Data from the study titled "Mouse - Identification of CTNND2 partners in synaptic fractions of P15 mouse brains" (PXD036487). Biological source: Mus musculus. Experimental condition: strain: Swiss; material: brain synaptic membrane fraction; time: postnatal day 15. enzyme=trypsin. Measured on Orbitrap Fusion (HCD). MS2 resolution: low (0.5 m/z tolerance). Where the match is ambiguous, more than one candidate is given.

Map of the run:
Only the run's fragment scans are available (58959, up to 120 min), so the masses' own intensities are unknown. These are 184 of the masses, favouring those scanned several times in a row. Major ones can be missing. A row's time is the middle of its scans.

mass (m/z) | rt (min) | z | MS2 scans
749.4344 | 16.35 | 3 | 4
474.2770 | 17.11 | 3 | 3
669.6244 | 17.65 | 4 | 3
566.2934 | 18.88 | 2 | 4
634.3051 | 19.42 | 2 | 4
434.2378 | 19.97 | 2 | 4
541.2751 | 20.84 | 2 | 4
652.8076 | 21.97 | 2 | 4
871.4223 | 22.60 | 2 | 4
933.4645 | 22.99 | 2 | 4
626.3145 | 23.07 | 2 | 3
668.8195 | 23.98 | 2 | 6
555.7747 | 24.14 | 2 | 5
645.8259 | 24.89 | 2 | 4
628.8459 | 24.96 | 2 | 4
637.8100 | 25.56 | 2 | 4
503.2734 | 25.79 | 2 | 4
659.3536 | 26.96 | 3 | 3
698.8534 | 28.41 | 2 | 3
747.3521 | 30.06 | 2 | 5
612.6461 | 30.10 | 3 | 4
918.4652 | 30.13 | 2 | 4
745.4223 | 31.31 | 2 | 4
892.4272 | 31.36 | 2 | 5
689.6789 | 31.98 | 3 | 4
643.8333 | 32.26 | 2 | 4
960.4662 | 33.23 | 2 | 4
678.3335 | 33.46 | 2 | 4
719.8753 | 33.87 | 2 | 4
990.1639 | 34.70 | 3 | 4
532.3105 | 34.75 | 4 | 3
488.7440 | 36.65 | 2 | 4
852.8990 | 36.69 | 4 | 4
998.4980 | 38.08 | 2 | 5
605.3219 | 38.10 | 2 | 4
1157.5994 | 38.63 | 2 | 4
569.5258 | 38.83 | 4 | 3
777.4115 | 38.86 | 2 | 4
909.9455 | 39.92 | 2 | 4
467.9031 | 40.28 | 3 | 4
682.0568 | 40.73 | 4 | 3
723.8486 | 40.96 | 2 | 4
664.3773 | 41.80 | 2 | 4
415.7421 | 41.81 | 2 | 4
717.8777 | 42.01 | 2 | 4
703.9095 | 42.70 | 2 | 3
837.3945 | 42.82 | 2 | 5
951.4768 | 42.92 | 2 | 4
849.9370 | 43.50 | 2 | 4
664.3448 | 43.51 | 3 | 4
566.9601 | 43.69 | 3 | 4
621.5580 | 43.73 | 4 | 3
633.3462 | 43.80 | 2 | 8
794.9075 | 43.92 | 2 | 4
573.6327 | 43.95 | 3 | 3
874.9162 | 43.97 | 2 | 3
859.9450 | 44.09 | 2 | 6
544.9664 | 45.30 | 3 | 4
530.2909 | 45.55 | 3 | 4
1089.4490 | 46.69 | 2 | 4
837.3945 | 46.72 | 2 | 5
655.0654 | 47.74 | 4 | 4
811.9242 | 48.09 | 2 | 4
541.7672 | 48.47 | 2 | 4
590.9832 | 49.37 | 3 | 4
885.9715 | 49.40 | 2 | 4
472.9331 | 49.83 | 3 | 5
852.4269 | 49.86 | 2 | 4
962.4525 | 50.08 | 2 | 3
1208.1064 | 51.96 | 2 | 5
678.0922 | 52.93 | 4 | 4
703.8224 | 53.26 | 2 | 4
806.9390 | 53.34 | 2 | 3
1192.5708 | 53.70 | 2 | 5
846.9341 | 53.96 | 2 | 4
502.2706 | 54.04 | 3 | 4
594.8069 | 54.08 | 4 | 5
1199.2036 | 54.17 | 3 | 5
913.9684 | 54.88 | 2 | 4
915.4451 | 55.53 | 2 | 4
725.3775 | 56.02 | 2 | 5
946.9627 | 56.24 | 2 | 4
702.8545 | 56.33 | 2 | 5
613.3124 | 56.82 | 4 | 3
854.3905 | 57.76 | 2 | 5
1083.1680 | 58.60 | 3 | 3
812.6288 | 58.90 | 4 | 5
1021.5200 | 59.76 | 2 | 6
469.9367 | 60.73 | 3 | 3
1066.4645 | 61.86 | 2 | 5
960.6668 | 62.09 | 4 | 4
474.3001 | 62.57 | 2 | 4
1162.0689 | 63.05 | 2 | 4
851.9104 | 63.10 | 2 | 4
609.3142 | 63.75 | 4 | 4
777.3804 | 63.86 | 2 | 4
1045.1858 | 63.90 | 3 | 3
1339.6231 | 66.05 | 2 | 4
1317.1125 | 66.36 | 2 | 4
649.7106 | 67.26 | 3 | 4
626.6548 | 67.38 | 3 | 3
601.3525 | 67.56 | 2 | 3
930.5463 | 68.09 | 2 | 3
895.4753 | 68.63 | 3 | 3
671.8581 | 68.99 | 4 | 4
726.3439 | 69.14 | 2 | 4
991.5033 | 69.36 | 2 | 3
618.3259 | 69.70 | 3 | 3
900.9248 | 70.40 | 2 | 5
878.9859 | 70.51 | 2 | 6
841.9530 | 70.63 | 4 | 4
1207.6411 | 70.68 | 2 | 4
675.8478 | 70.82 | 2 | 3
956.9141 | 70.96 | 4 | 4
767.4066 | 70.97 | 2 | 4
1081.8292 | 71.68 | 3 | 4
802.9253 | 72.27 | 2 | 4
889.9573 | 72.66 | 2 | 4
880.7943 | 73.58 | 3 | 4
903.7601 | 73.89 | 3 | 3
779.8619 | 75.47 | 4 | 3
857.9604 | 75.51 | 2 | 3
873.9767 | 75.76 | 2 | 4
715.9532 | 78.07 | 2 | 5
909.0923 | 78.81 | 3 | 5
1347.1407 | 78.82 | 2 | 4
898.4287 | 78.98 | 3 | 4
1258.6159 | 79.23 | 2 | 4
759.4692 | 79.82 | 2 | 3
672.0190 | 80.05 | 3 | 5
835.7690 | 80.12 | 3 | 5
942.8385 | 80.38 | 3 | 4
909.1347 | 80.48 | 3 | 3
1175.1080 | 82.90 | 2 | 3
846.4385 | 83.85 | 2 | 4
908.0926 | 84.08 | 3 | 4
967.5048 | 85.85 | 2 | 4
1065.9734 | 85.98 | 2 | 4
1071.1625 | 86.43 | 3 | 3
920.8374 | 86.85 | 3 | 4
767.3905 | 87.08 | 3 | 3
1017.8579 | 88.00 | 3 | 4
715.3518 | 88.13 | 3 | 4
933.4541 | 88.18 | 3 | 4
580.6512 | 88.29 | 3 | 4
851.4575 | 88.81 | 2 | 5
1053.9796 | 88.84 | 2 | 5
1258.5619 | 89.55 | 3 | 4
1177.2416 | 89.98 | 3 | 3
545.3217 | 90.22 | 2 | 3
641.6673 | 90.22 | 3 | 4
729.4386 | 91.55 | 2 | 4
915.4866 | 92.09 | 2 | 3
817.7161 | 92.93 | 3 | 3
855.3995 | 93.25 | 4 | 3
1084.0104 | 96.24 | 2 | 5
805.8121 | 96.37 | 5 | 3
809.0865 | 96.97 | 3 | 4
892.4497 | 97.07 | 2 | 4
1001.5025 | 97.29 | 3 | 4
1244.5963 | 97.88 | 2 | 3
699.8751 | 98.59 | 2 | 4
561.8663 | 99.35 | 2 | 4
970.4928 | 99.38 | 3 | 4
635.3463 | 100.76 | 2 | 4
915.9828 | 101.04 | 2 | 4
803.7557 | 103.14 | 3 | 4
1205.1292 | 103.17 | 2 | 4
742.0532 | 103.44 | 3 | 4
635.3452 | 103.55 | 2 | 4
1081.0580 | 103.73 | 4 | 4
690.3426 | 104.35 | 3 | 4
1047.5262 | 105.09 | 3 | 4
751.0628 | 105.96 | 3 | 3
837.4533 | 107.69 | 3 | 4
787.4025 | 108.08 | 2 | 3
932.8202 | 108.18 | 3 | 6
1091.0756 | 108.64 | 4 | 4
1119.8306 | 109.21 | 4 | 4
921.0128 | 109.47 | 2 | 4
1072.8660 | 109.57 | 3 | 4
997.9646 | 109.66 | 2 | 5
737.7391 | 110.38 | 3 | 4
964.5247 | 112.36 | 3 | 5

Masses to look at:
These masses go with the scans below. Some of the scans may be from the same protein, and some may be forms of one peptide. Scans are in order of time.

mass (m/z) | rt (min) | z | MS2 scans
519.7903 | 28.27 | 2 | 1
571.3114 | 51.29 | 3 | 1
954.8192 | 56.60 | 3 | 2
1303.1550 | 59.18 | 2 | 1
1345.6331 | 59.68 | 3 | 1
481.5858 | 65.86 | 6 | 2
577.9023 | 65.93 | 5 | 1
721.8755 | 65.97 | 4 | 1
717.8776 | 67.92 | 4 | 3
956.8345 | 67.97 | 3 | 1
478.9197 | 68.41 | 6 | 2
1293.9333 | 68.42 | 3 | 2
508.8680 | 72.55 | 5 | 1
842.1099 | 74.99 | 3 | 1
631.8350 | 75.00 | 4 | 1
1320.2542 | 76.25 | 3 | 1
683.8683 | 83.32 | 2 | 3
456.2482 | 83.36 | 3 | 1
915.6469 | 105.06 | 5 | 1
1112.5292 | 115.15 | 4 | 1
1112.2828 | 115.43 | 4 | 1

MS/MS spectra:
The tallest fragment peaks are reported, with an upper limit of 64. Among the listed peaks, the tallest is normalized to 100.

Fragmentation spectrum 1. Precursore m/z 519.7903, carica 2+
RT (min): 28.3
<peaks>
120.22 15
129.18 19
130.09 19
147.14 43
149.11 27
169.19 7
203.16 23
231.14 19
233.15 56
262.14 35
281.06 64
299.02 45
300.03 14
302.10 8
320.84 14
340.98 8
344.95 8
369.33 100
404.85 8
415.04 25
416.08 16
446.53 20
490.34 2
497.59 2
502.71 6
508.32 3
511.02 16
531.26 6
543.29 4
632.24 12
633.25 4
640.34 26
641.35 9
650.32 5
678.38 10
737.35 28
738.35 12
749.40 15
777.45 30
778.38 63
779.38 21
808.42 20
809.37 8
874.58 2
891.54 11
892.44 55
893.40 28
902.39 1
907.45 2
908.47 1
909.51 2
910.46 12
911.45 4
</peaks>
Fragment ions: 147.14 -> y1 +K; 262.14 -> y2 +D; 508.32 -> y4 +FV; 778.38 -> y6 +NR; 891.54 -> y7 +I; 531.26 -> b4; 678.38 -> b5 +F; 777.45 -> b6 +V; 892.44 -> b7 +D; 129.18 -> y1-H2O; 490.34 -> y4-H2O; 233.15 -> a2; 650.32 -> a5; 511.02 -> prec-H2O++; 779.38 -> y6 M+1; 893.40 -> b7 M+1
Matches: {"FINRFVDK": 0.99}
Source protein: Myotubularin-related protein 5 (Sbf1, Q6ZPE2)

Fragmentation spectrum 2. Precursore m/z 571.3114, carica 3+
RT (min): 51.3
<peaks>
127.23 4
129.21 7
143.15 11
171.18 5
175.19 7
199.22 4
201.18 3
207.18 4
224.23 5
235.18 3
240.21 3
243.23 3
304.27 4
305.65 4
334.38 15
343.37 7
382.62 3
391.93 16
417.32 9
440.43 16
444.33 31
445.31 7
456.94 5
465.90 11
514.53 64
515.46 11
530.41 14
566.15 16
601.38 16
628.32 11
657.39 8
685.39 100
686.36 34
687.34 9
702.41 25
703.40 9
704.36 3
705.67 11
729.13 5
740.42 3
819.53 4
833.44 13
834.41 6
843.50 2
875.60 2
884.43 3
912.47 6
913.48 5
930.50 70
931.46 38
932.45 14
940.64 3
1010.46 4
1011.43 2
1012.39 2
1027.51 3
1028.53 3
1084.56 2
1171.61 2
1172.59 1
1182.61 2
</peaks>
Fragment ions: 175.19 -> y1 +R; 304.27 -> y2 +E; 417.32 -> y3 +L; 530.41 -> y4 +I; 601.38 -> y5 +A; 702.41 -> y6 +T; 833.44 -> y7 +M; 930.50 -> y8 +P; 465.90 -> y8++; 1027.51 -> y9 +P; 514.53 -> y9++; 1084.56 -> y10 +G; 1171.61 -> y11 +S; 444.33 -> b4; 628.32 -> b6 +PS; 685.39 -> b7 +G; 343.37 -> b7++; 391.93 -> b8++ +P; 440.43 -> b9++ +P; 1010.46 -> b10 +M; 1182.61 -> b12 +TA; 912.47 -> y8-H2O; 334.38 -> b7-H2O++; 129.21 -> a1; 657.39 -> a7; 445.31 -> b4 M+1; 686.36 -> b7 M+1; 703.40 -> y6 M+1; 834.41 -> y7 M+1; 931.46 -> y8 M+1; 1011.43 -> b10 M+1; 1172.59 -> y11 M+1
Matches: {"RSTVPSGPPMTAILER": 0.99}
Source protein: Myotubularin-related protein 5 (Sbf1, Q6ZPE2)

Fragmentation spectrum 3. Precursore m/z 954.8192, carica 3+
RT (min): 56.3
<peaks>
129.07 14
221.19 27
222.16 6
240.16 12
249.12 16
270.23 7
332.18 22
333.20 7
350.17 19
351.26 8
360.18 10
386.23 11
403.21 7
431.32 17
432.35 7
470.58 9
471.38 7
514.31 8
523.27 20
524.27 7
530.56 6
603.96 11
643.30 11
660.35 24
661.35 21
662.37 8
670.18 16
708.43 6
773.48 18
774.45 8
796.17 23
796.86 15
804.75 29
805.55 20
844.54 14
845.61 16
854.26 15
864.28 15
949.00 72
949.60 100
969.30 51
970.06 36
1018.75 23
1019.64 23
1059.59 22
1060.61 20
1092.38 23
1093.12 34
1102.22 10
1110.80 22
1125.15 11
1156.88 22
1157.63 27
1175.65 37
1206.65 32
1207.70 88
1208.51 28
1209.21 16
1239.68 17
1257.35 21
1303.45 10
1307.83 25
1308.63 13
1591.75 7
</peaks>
Fragment ions: 360.18 -> y3 +ANR; 523.27 -> y4 +Y; 660.35 -> y5 +H; 773.48 -> y6 +I; 844.54 -> y7 +A; 1059.59 -> y9 +SQ; 530.56 -> y9++; 1206.65 -> y10 +F; 603.96 -> y10++; 670.18 -> y17+++; 1110.80 -> y19++ +LV; 1303.45 -> y22++ +QQE; 386.23 -> b3 +EKQ; 514.31 -> b4 +Q; 643.30 -> b5 +E; 1102.22 -> b19++; 240.16 -> b2-H2O; 1093.12 -> b19-H2O++; 949.00 -> prec-H2O+++; 524.27 -> y4 M+1; 774.45 -> y6 M+1
Matches: {"EKQQELVQKEESTVFSQAIHYANR": 0.90}
Source protein: Myotubularin-related protein 5 (Sbf1, Q6ZPE2)

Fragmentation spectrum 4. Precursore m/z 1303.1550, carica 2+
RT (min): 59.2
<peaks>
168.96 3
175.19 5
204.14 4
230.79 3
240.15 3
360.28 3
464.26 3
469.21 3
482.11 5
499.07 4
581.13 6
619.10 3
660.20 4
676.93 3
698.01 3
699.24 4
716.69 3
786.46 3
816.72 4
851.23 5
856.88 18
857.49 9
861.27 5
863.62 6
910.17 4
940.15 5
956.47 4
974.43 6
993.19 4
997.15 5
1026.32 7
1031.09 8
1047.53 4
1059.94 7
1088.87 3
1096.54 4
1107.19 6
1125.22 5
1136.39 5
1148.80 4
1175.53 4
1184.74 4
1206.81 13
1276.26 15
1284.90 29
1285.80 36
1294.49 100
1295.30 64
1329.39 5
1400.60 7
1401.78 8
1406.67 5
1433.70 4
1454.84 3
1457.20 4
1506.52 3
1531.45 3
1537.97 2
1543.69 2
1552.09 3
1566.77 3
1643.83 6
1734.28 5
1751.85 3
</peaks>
Fragment ions: 175.19 -> y1 +R; 360.28 -> y3 +AN; 1206.81 -> y10; 1751.85 -> y15; 240.15 -> b2-NH3; 1294.49 -> prec-H2O++
Matches: {"QQELVQKEESTVFSQAIHYANR": 0.90}
Source protein: Myotubularin-related protein 5 (Sbf1, Q6ZPE2)

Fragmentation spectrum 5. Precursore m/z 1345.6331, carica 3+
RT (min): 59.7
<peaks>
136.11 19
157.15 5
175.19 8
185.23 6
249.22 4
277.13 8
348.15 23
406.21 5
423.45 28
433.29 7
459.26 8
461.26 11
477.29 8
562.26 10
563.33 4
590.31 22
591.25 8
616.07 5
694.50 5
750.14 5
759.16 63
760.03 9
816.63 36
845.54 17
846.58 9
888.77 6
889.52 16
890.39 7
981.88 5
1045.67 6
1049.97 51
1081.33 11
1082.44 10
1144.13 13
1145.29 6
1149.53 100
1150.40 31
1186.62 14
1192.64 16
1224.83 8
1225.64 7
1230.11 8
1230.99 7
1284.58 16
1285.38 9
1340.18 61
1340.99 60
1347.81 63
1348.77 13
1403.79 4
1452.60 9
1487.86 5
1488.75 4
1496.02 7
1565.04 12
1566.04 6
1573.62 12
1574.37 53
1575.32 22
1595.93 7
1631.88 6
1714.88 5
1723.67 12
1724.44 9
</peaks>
Fragment ions: 175.19 -> y1 +R; 459.26 -> y3 +QR; 845.54 -> y7; 423.45 -> y7++; 694.50 -> y12++; 759.16 -> y13++ +E; 1631.88 -> y14 +D; 1224.83 -> y22++; 1403.79 -> y25++ +TQE; 1452.60 -> y26++ +P; 1496.02 -> y27++ +S; 1573.62 -> y29++ +GV; 1049.97 -> y29+++; 1723.67 -> y32++ +PSD; 1149.53 -> y32+++; 1192.64 -> y33+++ +E; 1230.11 -> y34+++ +L; 1284.58 -> y35+++ +Y; 185.23 -> b2 +AL; 348.15 -> b3 +Y; 461.26 -> b4 +L; 590.31 -> b5 +E; 889.52 -> b8 +PSD; 1595.93 -> b30++; 433.29 -> a4; 562.26 -> a5; 816.63 -> y14++ or y22+++; 1081.33 -> y19++ or b21++; 1565.04 -> y29-H2O++ or y29-NH3++; 136.11 -> Imm-Y; 591.25 -> b5 M+1; 846.58 -> y7 M+1; 890.39 -> b8 M+1
Matches: {"ALYLEPSDGVSPTQETGEAQSQDDERSALDVASEQRR": 0.99}
Source protein: Myotubularin-related protein 5 (Sbf1, Q6ZPE2)

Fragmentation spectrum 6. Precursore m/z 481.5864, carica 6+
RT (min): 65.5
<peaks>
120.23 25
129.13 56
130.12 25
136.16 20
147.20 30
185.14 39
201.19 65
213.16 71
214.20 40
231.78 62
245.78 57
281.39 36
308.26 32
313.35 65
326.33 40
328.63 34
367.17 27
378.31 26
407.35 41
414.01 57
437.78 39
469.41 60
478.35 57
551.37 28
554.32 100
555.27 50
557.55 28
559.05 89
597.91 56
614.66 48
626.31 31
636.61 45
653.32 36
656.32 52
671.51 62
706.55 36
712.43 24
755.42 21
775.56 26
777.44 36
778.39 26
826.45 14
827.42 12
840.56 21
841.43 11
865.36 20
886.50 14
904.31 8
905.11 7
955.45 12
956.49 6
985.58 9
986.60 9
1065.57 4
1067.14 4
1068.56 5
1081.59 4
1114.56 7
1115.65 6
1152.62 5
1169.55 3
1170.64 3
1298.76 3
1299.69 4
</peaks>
Fragment ions: 147.20 -> y1 +K; 656.32 -> y5; 755.42 -> y6 +V; 378.31 -> y6++; 826.45 -> y7 +A; 414.01 -> y7++; 955.45 -> y8 +E; 1068.56 -> y9 +L; 1169.55 -> y10 +T; 1298.76 -> y11 +E; 706.55 -> y12++ +I; 840.56 -> y14++ +MH; 904.31 -> y15++ +Q; 636.61 -> y16+++ +V; 712.43 -> y18+++ +DI; 308.26 -> b3 +GLH; 407.35 -> b4 +V; 554.32 -> b5 +M(ox); 653.32 -> b6 +V; 865.36 -> b8 +PD; 1065.57 -> b19++; 129.13 -> y1-H2O; 1152.62 -> y10-NH3; 956.49 -> y8 M+1
Matches: {"GLHVM(ox)VPDIVQMHIETLEAVHRESK": 0.99}
Source protein: Myotubularin-related protein 5 (Sbf1, Q6ZPE2)

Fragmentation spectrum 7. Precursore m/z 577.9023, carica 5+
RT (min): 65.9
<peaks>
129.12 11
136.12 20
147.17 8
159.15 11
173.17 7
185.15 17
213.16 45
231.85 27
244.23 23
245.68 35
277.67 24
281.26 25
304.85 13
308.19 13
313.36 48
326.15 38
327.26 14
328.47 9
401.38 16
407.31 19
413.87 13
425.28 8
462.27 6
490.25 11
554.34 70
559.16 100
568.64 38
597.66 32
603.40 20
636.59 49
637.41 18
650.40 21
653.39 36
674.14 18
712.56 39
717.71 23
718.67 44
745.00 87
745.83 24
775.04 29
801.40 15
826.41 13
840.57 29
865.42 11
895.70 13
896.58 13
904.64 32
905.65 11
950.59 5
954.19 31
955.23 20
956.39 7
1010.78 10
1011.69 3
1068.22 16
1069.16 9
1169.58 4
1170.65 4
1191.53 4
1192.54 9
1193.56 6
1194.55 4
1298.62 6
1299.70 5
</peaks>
Fragment ions: 147.17 -> y1 +K; 826.41 -> y7; 413.87 -> y7++; 1169.58 -> y10 +TLE; 1298.62 -> y11 +E; 775.04 -> y13++ +HI; 840.57 -> y14++ +M; 904.64 -> y15++ +Q; 954.19 -> y16++ +V; 636.59 -> y16+++; 1010.78 -> y17++ +I; 674.14 -> y17+++; 1068.22 -> y18++ +D; 712.56 -> y18+++; 745.00 -> y19+++ +P; 308.19 -> b3 +GLH; 407.31 -> b4 +V; 554.34 -> b5 +M(ox); 277.67 -> b5++; 653.39 -> b6 +V; 865.42 -> b8 +PD; 490.25 -> b9++ +I; 129.12 -> y1-H2O; 895.70 -> y15-H2O++; 950.59 -> a9; 603.40 -> b11++ or y15+++; 1299.70 -> y11 M+1
Matches: {"GLHVM(ox)VPDIVQMHIETLEAVHRESK picked at isotope +1": 0.98}
Source protein: Myotubularin-related protein 5 (Sbf1, Q6ZPE2)

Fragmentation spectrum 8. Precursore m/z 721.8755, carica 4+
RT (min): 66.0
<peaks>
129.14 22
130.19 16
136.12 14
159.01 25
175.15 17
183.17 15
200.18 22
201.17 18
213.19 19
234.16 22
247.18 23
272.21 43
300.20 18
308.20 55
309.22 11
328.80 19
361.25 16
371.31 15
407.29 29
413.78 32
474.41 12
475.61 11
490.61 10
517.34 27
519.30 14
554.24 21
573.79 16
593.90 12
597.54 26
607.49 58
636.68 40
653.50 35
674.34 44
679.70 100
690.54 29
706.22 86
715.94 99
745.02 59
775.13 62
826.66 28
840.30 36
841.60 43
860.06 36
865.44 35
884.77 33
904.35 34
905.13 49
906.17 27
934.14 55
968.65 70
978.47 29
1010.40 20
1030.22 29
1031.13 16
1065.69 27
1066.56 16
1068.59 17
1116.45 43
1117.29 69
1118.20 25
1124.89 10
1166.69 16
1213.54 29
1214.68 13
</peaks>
Same neutral mass as scan 6, at another charge and at about the same time. Recurring here: that scan's b19++, y7, y7++, y9, y12++, y14++, y15++ and y16+++.
Fragment ions: 234.16 -> y2 +SK; 519.30 -> y4 +RE; 328.80 -> y5++ +H; 826.66 -> y7 +AV; 413.78 -> y7++; 1068.59 -> y9 +LE; 706.22 -> y12++ +IET; 775.13 -> y13++ +H; 517.34 -> y13+++; 840.30 -> y14++ +M; 904.35 -> y15++ +Q; 636.68 -> y16+++ +V; 1010.40 -> y17++ +I; 674.34 -> y17+++; 1116.45 -> y19++ +PD; 745.02 -> y19+++; 860.06 -> y22+++ +VM(ox)V; 308.20 -> b3 +GLH; 407.29 -> b4 +V; 554.24 -> b5 +M(ox); 653.50 -> b6 +V; 865.44 -> b8 +PD; 978.47 -> b9 +I; 1030.22 -> b18++; 1065.69 -> b19++ +A; 841.60 -> b22+++ +VHR; 884.77 -> b23+++ +E; 129.14 -> y1-H2O
Matches: {"GLHVM(ox)VPDIVQMHIETLEAVHRESK": 0.99}
Source protein: Myotubularin-related protein 5 (Sbf1, Q6ZPE2)

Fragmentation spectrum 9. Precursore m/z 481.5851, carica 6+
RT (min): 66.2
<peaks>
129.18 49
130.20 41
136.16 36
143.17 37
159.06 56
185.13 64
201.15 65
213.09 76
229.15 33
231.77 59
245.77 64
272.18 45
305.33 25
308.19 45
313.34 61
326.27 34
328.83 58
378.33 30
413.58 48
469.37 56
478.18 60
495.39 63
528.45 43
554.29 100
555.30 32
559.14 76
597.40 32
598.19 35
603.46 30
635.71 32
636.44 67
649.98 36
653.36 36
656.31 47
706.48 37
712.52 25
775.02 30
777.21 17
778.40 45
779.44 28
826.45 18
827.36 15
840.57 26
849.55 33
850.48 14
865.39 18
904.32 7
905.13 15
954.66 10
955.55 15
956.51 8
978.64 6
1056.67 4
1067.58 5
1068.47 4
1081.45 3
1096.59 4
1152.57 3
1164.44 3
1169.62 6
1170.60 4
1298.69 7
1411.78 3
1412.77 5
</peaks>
The same neutral mass as scan 8, at another charge and at about the same time. The peaks in common include scan 8's b9, y5++, y7, y12++, y13++, y14++, y15++ and y16+++.
Fragment ions: 656.31 -> y5; 328.83 -> y5++; 378.33 -> y6++ +V; 826.45 -> y7 +A; 955.55 -> y8 +E; 1169.62 -> y10 +TL; 1298.69 -> y11 +E; 649.98 -> y11++; 1411.78 -> y12 +I; 706.48 -> y12++; 775.02 -> y13++ +H; 840.57 -> y14++ +M; 904.32 -> y15++ +Q; 636.44 -> y16+++ +V; 712.52 -> y18+++ +DI; 308.19 -> b3 +GLH; 554.29 -> b5 +VM(ox); 653.36 -> b6 +V; 865.39 -> b8 +PD; 978.64 -> b9 +I; 129.18 -> y1-H2O; 1152.57 -> y10-NH3; 1056.67 -> b19-H2O++; 143.17 -> a2; 603.46 -> b11++ or y15+++; 555.30 -> b5 M+1; 1170.60 -> y10 M+1
Matches: {"GLHVM(ox)VPDIVQMHIETLEAVHRESK": 0.99}
Source protein: Myotubularin-related protein 5 (Sbf1, Q6ZPE2)

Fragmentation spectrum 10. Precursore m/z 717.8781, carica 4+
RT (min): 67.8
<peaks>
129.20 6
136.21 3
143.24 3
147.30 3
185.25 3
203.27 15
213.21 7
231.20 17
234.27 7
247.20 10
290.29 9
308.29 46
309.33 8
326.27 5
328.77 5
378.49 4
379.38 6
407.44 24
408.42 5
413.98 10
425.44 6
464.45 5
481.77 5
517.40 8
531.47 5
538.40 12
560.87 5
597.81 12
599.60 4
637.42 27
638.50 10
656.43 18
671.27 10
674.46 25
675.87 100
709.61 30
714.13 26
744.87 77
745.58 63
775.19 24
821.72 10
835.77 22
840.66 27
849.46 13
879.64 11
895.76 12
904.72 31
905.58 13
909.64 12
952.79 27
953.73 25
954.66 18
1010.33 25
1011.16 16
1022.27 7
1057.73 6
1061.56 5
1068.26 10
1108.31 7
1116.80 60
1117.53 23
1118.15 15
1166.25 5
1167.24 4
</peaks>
Against scan 9, the neutral mass is about 15.98 Da lighter. Shared peaks include scan 9's b3, y5, y5++, y6++, y13++, y14++ and y15++. Shifted by that mass: that scan's b5 to 538.40, b6 to 637.42, b8 to 849.46.
Fragment ions: 147.30 -> y1 +K; 234.27 -> y2 +S; 656.43 -> y5 +HRE; 328.77 -> y5++; 378.49 -> y6++ +V; 413.98 -> y7++ +A; 775.19 -> y13++; 517.40 -> y13+++; 840.66 -> y14++ +M; 560.87 -> y14+++; 904.72 -> y15++ +Q; 674.46 -> y17+++ +IV; 1068.26 -> y18++ +D; 1116.80 -> y19++ +P; 744.87 -> y19+++; 1166.25 -> y20++ +V; 821.72 -> y21+++ +M; 308.29 -> b3 +GLH; 407.44 -> b4 +V; 538.40 -> b5 +M; 637.42 -> b6 +V; 849.46 -> b8 +PD; 425.44 -> b8++; 481.77 -> b9++ +I; 1061.56 -> b10 +V; 531.47 -> b10++; 1022.27 -> b18++; 1057.73 -> b19++ +A; 129.20 -> y1-H2O; 895.76 -> y15-H2O++; 290.29 -> b3-H2O; 143.24 -> a2; 379.38 -> a4; 408.42 -> b4 M+1; 638.50 -> b6 M+1
Matches: {"GLHVMVPDIVQMHIETLEAVHRESK": 0.99}
Source protein: Myotubularin-related protein 5 (Sbf1, Q6ZPE2)

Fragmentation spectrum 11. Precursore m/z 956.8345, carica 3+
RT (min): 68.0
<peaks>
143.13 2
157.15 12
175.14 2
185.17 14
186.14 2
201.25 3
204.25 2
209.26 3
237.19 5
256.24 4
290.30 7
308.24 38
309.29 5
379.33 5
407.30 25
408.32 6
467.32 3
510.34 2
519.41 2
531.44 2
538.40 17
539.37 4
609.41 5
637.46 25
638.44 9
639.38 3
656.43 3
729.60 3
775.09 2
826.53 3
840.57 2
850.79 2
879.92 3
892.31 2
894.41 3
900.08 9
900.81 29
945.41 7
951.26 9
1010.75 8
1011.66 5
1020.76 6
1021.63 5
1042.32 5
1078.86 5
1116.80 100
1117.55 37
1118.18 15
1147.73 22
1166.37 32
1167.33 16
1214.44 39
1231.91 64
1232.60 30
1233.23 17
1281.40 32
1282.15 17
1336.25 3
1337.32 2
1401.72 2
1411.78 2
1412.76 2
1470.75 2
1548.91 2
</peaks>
The same neutral mass as scan 10, at another charge and at about the same time. Recurring here: scan 10's b4, b5, b6, y5, y13++, y14++, y19++ and y20++.
Fragment ions: 519.41 -> y4; 656.43 -> y5 +H; 826.53 -> y7 +AV; 1411.78 -> y12; 1548.91 -> y13 +H; 775.09 -> y13++; 840.57 -> y14++ +M; 1010.75 -> y17++ +IVQ; 1116.80 -> y19++ +PD; 1166.37 -> y20++ +V; 1231.91 -> y21++ +M; 1281.40 -> y22++ +V; 308.24 -> b3 +GLH; 407.30 -> b4 +V; 538.40 -> b5 +M; 637.46 -> b6 +V; 729.60 -> b13++; 290.30 -> b3-H2O; 379.33 -> a4; 510.34 -> a5; 609.41 -> a6; 951.26 -> prec-H2O+++; 408.32 -> b4 M+1; 539.37 -> b5 M+1; 638.44 -> b6 M+1; 1412.76 -> y12 M+1
Matches: {"GLHVMVPDIVQMHIETLEAVHRESK": 0.99}
Source protein: Myotubularin-related protein 5 (Sbf1, Q6ZPE2)

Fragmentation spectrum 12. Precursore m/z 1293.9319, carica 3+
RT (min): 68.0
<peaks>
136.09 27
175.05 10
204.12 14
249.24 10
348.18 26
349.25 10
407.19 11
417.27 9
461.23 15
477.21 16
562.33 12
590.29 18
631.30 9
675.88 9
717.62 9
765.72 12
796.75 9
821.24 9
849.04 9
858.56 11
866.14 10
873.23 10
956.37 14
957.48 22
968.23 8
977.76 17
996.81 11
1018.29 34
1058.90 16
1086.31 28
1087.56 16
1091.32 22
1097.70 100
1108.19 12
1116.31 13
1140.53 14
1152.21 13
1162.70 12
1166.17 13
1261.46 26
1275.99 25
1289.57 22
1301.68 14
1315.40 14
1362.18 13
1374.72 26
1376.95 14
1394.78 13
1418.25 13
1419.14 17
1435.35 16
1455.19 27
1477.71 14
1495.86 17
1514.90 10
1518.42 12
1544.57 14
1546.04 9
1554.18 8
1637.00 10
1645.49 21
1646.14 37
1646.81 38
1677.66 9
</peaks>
Fragment ions: -
Matches: unknown

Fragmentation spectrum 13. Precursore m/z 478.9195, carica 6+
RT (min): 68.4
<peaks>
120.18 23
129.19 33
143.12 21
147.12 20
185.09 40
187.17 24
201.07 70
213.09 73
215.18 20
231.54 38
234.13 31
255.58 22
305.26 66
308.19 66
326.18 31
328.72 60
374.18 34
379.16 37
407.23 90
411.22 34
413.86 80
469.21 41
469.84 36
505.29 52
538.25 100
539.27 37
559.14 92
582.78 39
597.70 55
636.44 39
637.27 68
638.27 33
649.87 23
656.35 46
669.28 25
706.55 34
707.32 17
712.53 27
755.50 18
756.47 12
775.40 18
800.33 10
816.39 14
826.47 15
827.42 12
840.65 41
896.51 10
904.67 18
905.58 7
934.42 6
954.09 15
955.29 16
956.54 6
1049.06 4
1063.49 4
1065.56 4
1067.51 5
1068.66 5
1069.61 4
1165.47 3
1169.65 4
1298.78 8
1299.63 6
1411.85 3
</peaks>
Same neutral mass as scan 11, in a different charge state and at about the same time. Shared peaks include that scan's b4, b5, b6, y5, y7, y12, y13++ and y14++.
Fragment ions: 147.12 -> y1 +K; 234.13 -> y2 +S; 656.35 -> y5 +HRE; 328.72 -> y5++; 755.50 -> y6 +V; 826.47 -> y7 +A; 413.86 -> y7++; 955.29 -> y8 +E; 1068.66 -> y9 +L; 1169.65 -> y10 +T; 1298.78 -> y11 +E; 649.87 -> y11++; 1411.85 -> y12 +I; 706.55 -> y12++; 775.40 -> y13++ +H; 840.65 -> y14++ +M; 904.67 -> y15++ +Q; 954.09 -> y16++ +V; 636.44 -> y16+++; 712.53 -> y18+++ +DI; 308.19 -> b3 +GLH; 407.23 -> b4 +V; 538.25 -> b5 +M; 637.27 -> b6 +V; 129.19 -> y1-H2O; 143.12 -> a2; 934.42 -> a9; 539.27 -> b5 M+1; 638.27 -> b6 M+1; 1069.61 -> y9 M+1; 1299.63 -> y11 M+1
Matches: {"GLHVMVPDIVQMHIETLEAVHRESK": 0.99}
Source protein: Myotubularin-related protein 5 (Sbf1, Q6ZPE2)

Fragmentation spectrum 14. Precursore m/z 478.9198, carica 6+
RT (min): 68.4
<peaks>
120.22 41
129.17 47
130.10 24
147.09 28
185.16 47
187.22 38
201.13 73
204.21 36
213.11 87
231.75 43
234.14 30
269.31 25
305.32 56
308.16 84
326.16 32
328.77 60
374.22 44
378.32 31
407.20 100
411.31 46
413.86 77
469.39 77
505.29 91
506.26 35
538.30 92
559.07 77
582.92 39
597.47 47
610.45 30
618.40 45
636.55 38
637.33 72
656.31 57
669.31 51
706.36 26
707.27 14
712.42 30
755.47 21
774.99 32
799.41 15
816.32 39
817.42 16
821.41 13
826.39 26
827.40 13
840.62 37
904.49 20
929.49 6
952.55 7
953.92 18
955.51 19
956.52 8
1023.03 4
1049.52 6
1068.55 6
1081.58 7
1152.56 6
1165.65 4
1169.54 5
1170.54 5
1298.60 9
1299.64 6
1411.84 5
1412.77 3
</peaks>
Same precursor as scan 13 and at about the same time. Recurring here: that scan's y11, y12, y13++, y14++, y15++, y16++, y16+++ and y18+++.
Fragment ions: 147.09 -> y1 +K; 234.14 -> y2 +S; 656.31 -> y5 +HRE; 328.77 -> y5++; 755.47 -> y6 +V; 378.32 -> y6++; 826.39 -> y7 +A; 413.86 -> y7++; 955.51 -> y8 +E; 1068.55 -> y9 +L; 1169.54 -> y10 +T; 1298.60 -> y11 +E; 1411.84 -> y12 +I; 774.99 -> y13++ +H; 840.62 -> y14++ +M; 904.49 -> y15++ +Q; 953.92 -> y16++ +V; 636.55 -> y16+++; 712.42 -> y18+++ +DI; 308.16 -> b3 +GLH; 407.20 -> b4 +V; 204.21 -> b4++; 538.30 -> b5 +M; 637.33 -> b6 +V; 129.17 -> y1-H2O; 1152.56 -> y10-NH3; 706.36 -> y12++ or a7; 821.41 -> a8 or y21+++; 827.40 -> y7 M+1; 956.52 -> y8 M+1; 1299.64 -> y11 M+1; 1412.77 -> y12 M+1
Matches: {"GLHVMVPDIVQMHIETLEAVHRESK": 0.99}
Source protein: Myotubularin-related protein 5 (Sbf1, Q6ZPE2)

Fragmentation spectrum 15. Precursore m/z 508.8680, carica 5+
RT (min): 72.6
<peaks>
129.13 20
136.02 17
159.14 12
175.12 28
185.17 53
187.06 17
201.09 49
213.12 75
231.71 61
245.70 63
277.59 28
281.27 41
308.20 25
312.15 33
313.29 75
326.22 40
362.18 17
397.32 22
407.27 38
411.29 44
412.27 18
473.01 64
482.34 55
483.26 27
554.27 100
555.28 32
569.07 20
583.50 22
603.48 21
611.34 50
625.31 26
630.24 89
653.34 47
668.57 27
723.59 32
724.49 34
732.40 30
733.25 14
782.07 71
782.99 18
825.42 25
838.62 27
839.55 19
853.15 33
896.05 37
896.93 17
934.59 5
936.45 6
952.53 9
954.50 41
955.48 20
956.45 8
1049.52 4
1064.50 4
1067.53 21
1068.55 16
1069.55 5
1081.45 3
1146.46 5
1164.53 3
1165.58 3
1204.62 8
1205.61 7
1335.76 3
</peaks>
Compared with scan 9, the neutral mass is about 344.16 Da lighter. The peaks in common include that scan's b3, b5 and b6. Shifted by that mass: scan 9's y5 to 312.15 (y2 here), y7 to 482.34 (y4 here), y8 to 611.34 (y5 here), y10 to 825.42 (y7 here), y11 to 954.50 (y8 here).
Fragment ions: 175.12 -> y1 +R; 312.15 -> y2 +H; 411.29 -> y3 +V; 482.34 -> y4 +A; 611.34 -> y5 +E; 724.49 -> y6 +L; 825.42 -> y7 +T; 954.50 -> y8 +E; 1204.62 -> y10 +HI; 1335.76 -> y11 +M; 668.57 -> y11++; 782.07 -> y13++ +VQ; 838.62 -> y14++ +I; 896.05 -> y15++ +D; 630.24 -> y16+++ +P; 308.20 -> b3 +GLH; 407.27 -> b4 +V; 554.27 -> b5 +M(ox); 277.59 -> b5++; 653.34 -> b6 +V; 603.48 -> b11++; 936.45 -> y8-H2O; 625.31 -> a6; 732.40 -> y12++ or b7-H2O; 1067.53 -> y9 or y18++; 555.28 -> b5 M+1; 955.48 -> y8 M+1
Matches: {"GLHVM(ox)VPDIVQMHIETLEAVHR": 0.99}
Source protein: Myotubularin-related protein 5 (Sbf1, Q6ZPE2)

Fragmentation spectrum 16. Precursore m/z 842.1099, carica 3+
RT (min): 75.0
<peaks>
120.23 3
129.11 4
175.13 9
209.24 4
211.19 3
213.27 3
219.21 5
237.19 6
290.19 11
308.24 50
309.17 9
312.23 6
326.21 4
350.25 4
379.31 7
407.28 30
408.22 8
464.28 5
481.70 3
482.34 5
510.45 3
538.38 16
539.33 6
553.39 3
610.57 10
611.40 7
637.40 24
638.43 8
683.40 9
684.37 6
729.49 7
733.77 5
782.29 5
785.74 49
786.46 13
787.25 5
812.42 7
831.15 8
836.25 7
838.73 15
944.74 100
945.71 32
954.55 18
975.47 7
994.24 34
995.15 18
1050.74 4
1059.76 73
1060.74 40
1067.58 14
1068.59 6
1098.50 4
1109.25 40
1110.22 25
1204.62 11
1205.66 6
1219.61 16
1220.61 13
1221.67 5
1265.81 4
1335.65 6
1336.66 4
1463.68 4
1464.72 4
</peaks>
Relative to scan 15, this peptide measures about 16.00 Da lighter. The peaks in common include that scan's b4, y1, y2, y4, y8, y10, y11 and y14++. Moved by the same mass: that scan's b5 to 538.38, b6 to 637.40.
Fragment ions: 175.13 -> y1 +R; 312.23 -> y2 +H; 482.34 -> y4 +AV; 954.55 -> y8; 1067.58 -> y9 +I; 1204.62 -> y10 +H; 1335.65 -> y11 +M; 1463.68 -> y12 +Q; 838.73 -> y14++ +IV; 944.74 -> y16++ +PD; 994.24 -> y17++ +V; 1059.76 -> y18++ +M; 1109.25 -> y19++ +V; 308.24 -> b3 +GLH; 407.28 -> b4 +V; 538.38 -> b5 +M; 637.40 -> b6 +V; 729.49 -> b13++; 464.28 -> y4-H2O; 290.19 -> b3-H2O; 379.31 -> a4; 785.74 -> y20+++ or b14++; 836.25 -> prec-H2O+++; 408.22 -> b4 M+1; 539.33 -> b5 M+1; 638.43 -> b6 M+1; 1068.59 -> y9 M+1; 1205.66 -> y10 M+1; 1336.66 -> y11 M+1; 1464.72 -> y12 M+1
Matches: {"GLHVMVPDIVQMHIETLEAVHR": 0.99}
Source protein: Myotubularin-related protein 5 (Sbf1, Q6ZPE2)

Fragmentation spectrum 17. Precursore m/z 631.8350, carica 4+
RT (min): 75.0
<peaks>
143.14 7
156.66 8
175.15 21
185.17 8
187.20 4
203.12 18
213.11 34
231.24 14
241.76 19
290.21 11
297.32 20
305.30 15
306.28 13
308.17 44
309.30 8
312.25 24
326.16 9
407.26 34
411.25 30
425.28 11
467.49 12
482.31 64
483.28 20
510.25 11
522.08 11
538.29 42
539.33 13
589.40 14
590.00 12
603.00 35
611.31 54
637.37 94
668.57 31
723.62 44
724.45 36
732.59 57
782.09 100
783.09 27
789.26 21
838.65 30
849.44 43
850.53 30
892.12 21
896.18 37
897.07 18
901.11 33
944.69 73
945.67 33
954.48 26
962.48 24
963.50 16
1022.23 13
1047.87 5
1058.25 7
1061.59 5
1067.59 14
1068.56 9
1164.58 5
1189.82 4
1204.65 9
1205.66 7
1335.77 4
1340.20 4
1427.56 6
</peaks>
The same neutral mass as scan 16, in a different charge state and at about the same time. Shared peaks include that scan's y2, y4, y8, y9, y10, y11, y14++ and y16++.
Fragment ions: 175.15 -> y1 +R; 312.25 -> y2 +H; 156.66 -> y2++; 411.25 -> y3 +V; 482.31 -> y4 +A; 241.76 -> y4++; 611.31 -> y5 +E; 724.45 -> y6 +L; 954.48 -> y8 +ET; 1067.59 -> y9 +I; 1204.65 -> y10 +H; 603.00 -> y10++; 1335.77 -> y11 +M; 668.57 -> y11++; 732.59 -> y12++ +Q; 782.09 -> y13++ +V; 838.65 -> y14++ +I; 896.18 -> y15++ +D; 944.69 -> y16++ +P; 308.17 -> b3 +GLH; 407.26 -> b4 +V; 538.29 -> b5 +M; 637.37 -> b6 +V; 849.44 -> b8 +PD; 425.28 -> b8++; 962.48 -> b9 +I; 1061.59 -> b10 +V; 1189.82 -> b11 +Q; 901.11 -> b16++; 1022.23 -> b18++ +LE; 290.21 -> b3-H2O; 892.12 -> b16-H2O++; 143.14 -> a2; 510.25 -> a5; 483.28 -> y4 M+1; 539.33 -> b5 M+1; 963.50 -> b9 M+1; 1068.56 -> y9 M+1; 1205.66 -> y10 M+1
Matches: {"GLHVMVPDIVQMHIETLEAVHR": 0.99}
Source protein: Myotubularin-related protein 5 (Sbf1, Q6ZPE2)

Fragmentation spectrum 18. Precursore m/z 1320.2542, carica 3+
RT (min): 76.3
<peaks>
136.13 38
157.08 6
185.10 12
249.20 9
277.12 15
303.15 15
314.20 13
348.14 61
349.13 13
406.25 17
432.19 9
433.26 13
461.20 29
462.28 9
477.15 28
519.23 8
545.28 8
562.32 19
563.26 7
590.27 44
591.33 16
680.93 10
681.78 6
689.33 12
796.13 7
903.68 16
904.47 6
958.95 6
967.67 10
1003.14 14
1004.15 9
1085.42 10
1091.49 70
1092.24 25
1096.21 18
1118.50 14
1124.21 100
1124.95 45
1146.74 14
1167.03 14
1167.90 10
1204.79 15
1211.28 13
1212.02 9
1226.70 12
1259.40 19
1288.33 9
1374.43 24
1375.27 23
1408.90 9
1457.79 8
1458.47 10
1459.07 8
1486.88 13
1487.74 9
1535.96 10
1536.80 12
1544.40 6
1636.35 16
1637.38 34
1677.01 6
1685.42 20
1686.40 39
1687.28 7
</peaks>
Compared with scan 5, this peptide measures about 76.14 Da lighter. Shared peaks include that scan's b2, b3 and b4. Shifted by that mass, divided by the ion's charge: scan 5's y27++ to 1457.79 (y26++ here), y29++ to 1535.96 (y28++ here), y32+++ to 1124.21 (y31+++ here), y33+++ to 1167.03 (y32+++ here), y34+++ to 1204.79 (y33+++ here).
Fragment ions: 303.15 -> y2 +QR; 432.19 -> y3 +E; 519.23 -> y4 +S; 689.33 -> y6 +VA; 680.93 -> y12++; 967.67 -> y17++; 1003.14 -> y18++ +A; 1096.21 -> y20++ +GE; 1146.74 -> y21++ +T; 1211.28 -> y22++ +E; 1374.43 -> y25++ +PTQ; 1457.79 -> y26++ +S(ph); 1535.96 -> y28++ +GV; 1091.49 -> y30+++ +SD; 1124.21 -> y31+++ +P; 1167.03 -> y32+++ +E; 1204.79 -> y33+++ +L; 185.10 -> b2 +AL; 348.14 -> b3 +Y; 461.20 -> b4 +L; 1486.88 -> y28-H3PO4++; 1544.40 -> y29-H3PO4++; 433.26 -> a4; 562.32 -> a5; 590.27 -> y5 or b5; 1636.35 -> b31-H3PO4++ or y31-H3PO4++; 1685.42 -> y31++ or b31++; 136.13 -> Imm-Y; 462.28 -> b4 M+1
Matches: {"ALYLEPSDGVS(ph)PTQETGEAQSQDDERSALDVASEQR": 0.90}
Source protein: Myotubularin-related protein 5 (Sbf1, Q6ZPE2)

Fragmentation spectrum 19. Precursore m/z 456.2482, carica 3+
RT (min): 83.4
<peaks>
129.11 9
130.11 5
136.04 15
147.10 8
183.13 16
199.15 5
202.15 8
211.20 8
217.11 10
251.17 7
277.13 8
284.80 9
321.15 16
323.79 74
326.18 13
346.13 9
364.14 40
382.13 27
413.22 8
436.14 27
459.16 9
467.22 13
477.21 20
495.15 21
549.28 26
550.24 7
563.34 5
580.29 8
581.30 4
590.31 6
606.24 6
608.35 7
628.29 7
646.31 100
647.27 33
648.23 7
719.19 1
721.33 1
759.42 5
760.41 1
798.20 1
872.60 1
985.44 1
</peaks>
Fragment ions: 147.10 -> y1 +K; 321.15 -> y3 +SS; 436.14 -> y4 +D; 549.28 -> y5 +L; 646.31 -> y6 +P; 323.79 -> y6++; 759.42 -> y7 +L; 872.60 -> y8 +L; 382.13 -> b3 +MSY; 495.15 -> b4 +L; 608.35 -> b5 +L; 721.33 -> b6 +L; 129.11 -> y1-H2O; 217.11 -> y2-NH3; 628.29 -> y6-H2O; 364.14 -> b3-H2O; 477.21 -> b4-H2O; 590.31 -> b5-H2O; 467.22 -> a4; 580.29 -> a5; 136.04 -> Imm-Y; 550.24 -> y5 M+1; 647.27 -> y6 M+1; 760.41 -> y7 M+1
Matches: {"MSYLLLPLDSSK": 0.99}
Source protein: Myotubularin-related protein 5 (Sbf1, Q6ZPE2)

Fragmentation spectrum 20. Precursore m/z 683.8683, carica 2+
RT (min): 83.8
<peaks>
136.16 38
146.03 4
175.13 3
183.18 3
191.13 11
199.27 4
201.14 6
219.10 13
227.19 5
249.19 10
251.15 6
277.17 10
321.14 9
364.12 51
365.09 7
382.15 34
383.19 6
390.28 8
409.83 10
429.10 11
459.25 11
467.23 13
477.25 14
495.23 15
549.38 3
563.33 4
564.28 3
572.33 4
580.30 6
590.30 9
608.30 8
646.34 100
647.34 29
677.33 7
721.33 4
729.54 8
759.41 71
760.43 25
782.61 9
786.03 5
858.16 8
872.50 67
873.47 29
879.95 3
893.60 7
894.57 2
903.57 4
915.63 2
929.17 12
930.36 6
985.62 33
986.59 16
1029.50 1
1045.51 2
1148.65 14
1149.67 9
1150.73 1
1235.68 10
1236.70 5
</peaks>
The same neutral mass as scan 19, at another charge and at about the same time. The peaks in common include that scan's b4, b5, b6, y3, y5, y6, y7 and y8.
Fragment ions: 321.14 -> y3 +SSK; 549.38 -> y5 +LD; 646.34 -> y6 +P; 759.41 -> y7 +L; 872.50 -> y8 +L; 985.62 -> y9 +L; 1148.65 -> y10 +Y; 1235.68 -> y11 +S; 219.10 -> b2 +MS; 382.15 -> b3 +Y; 495.23 -> b4 +L; 608.30 -> b5 +L; 721.33 -> b6 +L; 201.14 -> b2-H2O; 364.12 -> b3-H2O; 477.25 -> b4-H2O; 590.30 -> b5-H2O; 1029.50 -> b9-NH3; 191.13 -> a2; 467.23 -> a4; 580.30 -> a5; 903.57 -> a8; 136.16 -> Imm-Y; 383.19 -> b3 M+1; 647.34 -> y6 M+1; 760.43 -> y7 M+1; 873.47 -> y8 M+1; 986.59 -> y9 M+1; 1149.67 -> y10 M+1; 1236.70 -> y11 M+1
Matches: {"MSYLLLPLDSSK": 0.99}
Source protein: Myotubularin-related protein 5 (Sbf1, Q6ZPE2)

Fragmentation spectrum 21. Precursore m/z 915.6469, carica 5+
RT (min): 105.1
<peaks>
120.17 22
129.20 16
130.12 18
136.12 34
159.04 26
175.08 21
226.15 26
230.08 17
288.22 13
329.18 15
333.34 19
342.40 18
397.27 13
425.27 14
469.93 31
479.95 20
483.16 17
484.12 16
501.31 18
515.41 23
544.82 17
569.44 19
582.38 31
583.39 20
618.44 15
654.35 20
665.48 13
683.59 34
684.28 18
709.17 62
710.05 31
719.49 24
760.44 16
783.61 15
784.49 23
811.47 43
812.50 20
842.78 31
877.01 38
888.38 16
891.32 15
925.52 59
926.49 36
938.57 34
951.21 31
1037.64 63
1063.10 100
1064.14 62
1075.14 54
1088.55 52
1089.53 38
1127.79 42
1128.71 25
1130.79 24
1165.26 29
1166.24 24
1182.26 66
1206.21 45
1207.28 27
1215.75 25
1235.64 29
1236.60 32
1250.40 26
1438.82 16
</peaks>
Fragment ions: 175.08 -> y1 +R; 288.22 -> y2 +I; 425.27 -> y3 +H; 654.35 -> y5 +QT; 925.52 -> y8 +GDV; 1088.55 -> y9 +Y; 544.82 -> y9++; 1235.64 -> y10 +F; 618.44 -> y10++; 719.49 -> y12++ +AM; 877.01 -> y14++ +WE; 1063.10 -> y17++ +PQF; 1250.40 -> y20++ +WST; 1127.79 -> y28+++; 1182.26 -> y29+++ +Y; 329.18 -> b3 +KLS; 582.38 -> b6 +PGV; 342.40 -> b7++ +T; 811.47 -> b8 +Q; 479.95 -> b9++ +F; 515.41 -> b10++ +A; 938.57 -> b17++; 1037.64 -> b19++ +VV; 1130.79 -> b20++ +W; 665.48 -> b7-H2O; 1165.26 -> b21-H2O++; 1215.75 -> b22-H2O++; 120.17 -> Imm-F; 136.12 -> Imm-Y; 159.04 -> Imm-W; 812.50 -> b8 M+1; 926.49 -> y8 M+1; 1089.53 -> y9 M+1
Matches: {"KLSPGVTQFAYSCVQEHVVWSTPQFWEAMFYGDVQTHIR picked at isotope +2": 0.98}
Source protein: Myotubularin-related protein 5 (Sbf1, Q6ZPE2)

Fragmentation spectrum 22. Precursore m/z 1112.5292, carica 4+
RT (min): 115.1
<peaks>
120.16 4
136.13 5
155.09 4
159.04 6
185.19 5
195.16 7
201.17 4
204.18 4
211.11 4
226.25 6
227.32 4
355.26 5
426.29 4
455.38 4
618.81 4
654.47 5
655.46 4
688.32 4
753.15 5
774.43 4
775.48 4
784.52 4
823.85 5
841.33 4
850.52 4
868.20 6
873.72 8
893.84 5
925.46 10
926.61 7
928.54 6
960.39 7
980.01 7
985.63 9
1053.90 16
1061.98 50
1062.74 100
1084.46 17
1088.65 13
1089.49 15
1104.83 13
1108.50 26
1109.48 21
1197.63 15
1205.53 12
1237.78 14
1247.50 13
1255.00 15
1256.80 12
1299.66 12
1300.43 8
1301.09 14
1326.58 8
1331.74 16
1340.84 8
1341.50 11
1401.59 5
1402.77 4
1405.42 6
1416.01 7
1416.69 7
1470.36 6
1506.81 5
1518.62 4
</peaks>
Fragment ions: 654.47 -> y5; 925.46 -> y8 +GDV; 1088.65 -> y9 +Y; 1062.74 -> y17++; 1299.66 -> y21++; 1255.00 -> y31+++; 201.17 -> b2 +LS; 355.26 -> b4 +PG; 850.52 -> y7-H2O; 1237.78 -> b12-NH3; 120.16 -> Imm-F; 136.13 -> Imm-Y; 159.04 -> Imm-W; 926.61 -> y8 M+1
Matches: {"LSPGVTQFAYSCVQEHVVWSTPQFWEAMFYGDVQTHIR picked at isotope +3": 0.50, "LSPGVTQ(deam)FAYSCVQEHVVWSTPQFWEAMFYGDVQTHIR picked at isotope +2": 0.20, "LSPGVTQFAYSCVQ(deam)EHVVWSTPQFWEAMFYGDVQTHIR picked at isotope +2": 0.20}
The 1 Da shift has two readings: isotope or deamidation.
Source protein: Myotubularin-related protein 5 (Sbf1, Q6ZPE2)

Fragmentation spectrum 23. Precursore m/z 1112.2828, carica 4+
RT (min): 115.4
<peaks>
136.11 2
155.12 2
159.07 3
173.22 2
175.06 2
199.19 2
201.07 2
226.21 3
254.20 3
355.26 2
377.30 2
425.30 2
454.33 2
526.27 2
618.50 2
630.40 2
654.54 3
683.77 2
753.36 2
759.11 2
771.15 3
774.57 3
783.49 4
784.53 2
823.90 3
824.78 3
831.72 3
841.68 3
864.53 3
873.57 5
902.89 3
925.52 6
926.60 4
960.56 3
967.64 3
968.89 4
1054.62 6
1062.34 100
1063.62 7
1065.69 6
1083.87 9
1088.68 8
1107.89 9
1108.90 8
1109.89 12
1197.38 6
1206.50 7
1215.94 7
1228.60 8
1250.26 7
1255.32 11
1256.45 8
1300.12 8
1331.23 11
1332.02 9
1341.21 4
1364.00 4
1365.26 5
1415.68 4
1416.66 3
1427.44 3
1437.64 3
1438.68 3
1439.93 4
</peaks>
Fragment ions: 175.06 -> y1 +R; 425.30 -> y3 +HI; 526.27 -> y4 +T; 654.54 -> y5 +Q; 753.36 -> y6 +V; 377.30 -> y6++; 925.52 -> y8 +GD; 1088.68 -> y9 +Y; 618.50 -> y10++ +F; 1437.64 -> y12 +AM; 1250.26 -> y20++; 1331.23 -> y33+++; 201.07 -> b2 +LS; 355.26 -> b4 +PG; 454.33 -> b5 +V; 1109.89 -> b20++; 1439.93 -> b25++; 173.22 -> a2; 136.11 -> Imm-Y; 159.07 -> Imm-W; 926.60 -> y8 M+1; 1438.68 -> y12 M+1
Matches: {"LSPGVTQFAYSCVQEHVVWSTPQFWEAMFYGDVQTHIR picked at isotope +2": 0.85, "something else": 0.15}
Source protein: Myotubularin-related protein 5 (Sbf1, Q6ZPE2)

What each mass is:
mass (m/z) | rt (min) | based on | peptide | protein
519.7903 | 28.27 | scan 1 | FINRFVDK | Sbf1
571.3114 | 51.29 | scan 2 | RSTVPSGPPMTAILER | Sbf1
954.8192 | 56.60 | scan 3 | EKQQELVQKEESTVFSQAIHYANR | Sbf1
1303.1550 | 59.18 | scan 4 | QQELVQKEESTVFSQAIHYANR | Sbf1
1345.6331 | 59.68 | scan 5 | ALYLEPSDGVSPTQETGEAQSQDDERSALDVASEQRR | Sbf1
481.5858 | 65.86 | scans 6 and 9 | GLHVM(ox)VPDIVQMHIETLEAVHRESK | Sbf1
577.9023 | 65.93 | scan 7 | GLHVM(ox)VPDIVQMHIETLEAVHRESK picked at isotope +1 | Sbf1
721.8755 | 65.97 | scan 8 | GLHVM(ox)VPDIVQMHIETLEAVHRESK | Sbf1
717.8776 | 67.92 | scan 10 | GLHVMVPDIVQMHIETLEAVHRESK | Sbf1
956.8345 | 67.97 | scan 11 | GLHVMVPDIVQMHIETLEAVHRESK | Sbf1
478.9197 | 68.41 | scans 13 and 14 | GLHVMVPDIVQMHIETLEAVHRESK | Sbf1
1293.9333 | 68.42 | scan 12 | not assigned | -
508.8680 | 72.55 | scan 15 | GLHVM(ox)VPDIVQMHIETLEAVHR | Sbf1
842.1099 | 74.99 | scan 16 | GLHVMVPDIVQMHIETLEAVHR | Sbf1
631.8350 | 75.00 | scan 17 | GLHVMVPDIVQMHIETLEAVHR | Sbf1
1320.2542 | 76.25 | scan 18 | ALYLEPSDGVS(ph)PTQETGEAQSQDDERSALDVASEQR | Sbf1
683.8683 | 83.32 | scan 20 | MSYLLLPLDSSK | Sbf1
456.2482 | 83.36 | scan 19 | MSYLLLPLDSSK | Sbf1
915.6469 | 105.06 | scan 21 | KLSPGVTQFAYSCVQEHVVWSTPQFWEAMFYGDVQTHIR picked at isotope +2 | Sbf1
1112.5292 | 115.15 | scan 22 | LSPGVTQFAYSCVQEHVVWSTPQFWEAMFYGDVQTHIR picked at isotope +3 (uncertain) | Sbf1
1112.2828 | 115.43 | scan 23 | LSPGVTQFAYSCVQEHVVWSTPQFWEAMFYGDVQTHIR picked at isotope +2 | Sbf1

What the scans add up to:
- Scans 1, 2, 3, 4, 5, 6, 7, 8, 9, 10, 11, 13, 14, 15, 16, 17, 18, 19, 20, 21, 22 and 23: 11 peptides of Myotubularin-related protein 5 (Sbf1, Q6ZPE2). These scans cover residues 536-551, 657-732, 740-775, 829-836 and 850-874 of its 1867 residues.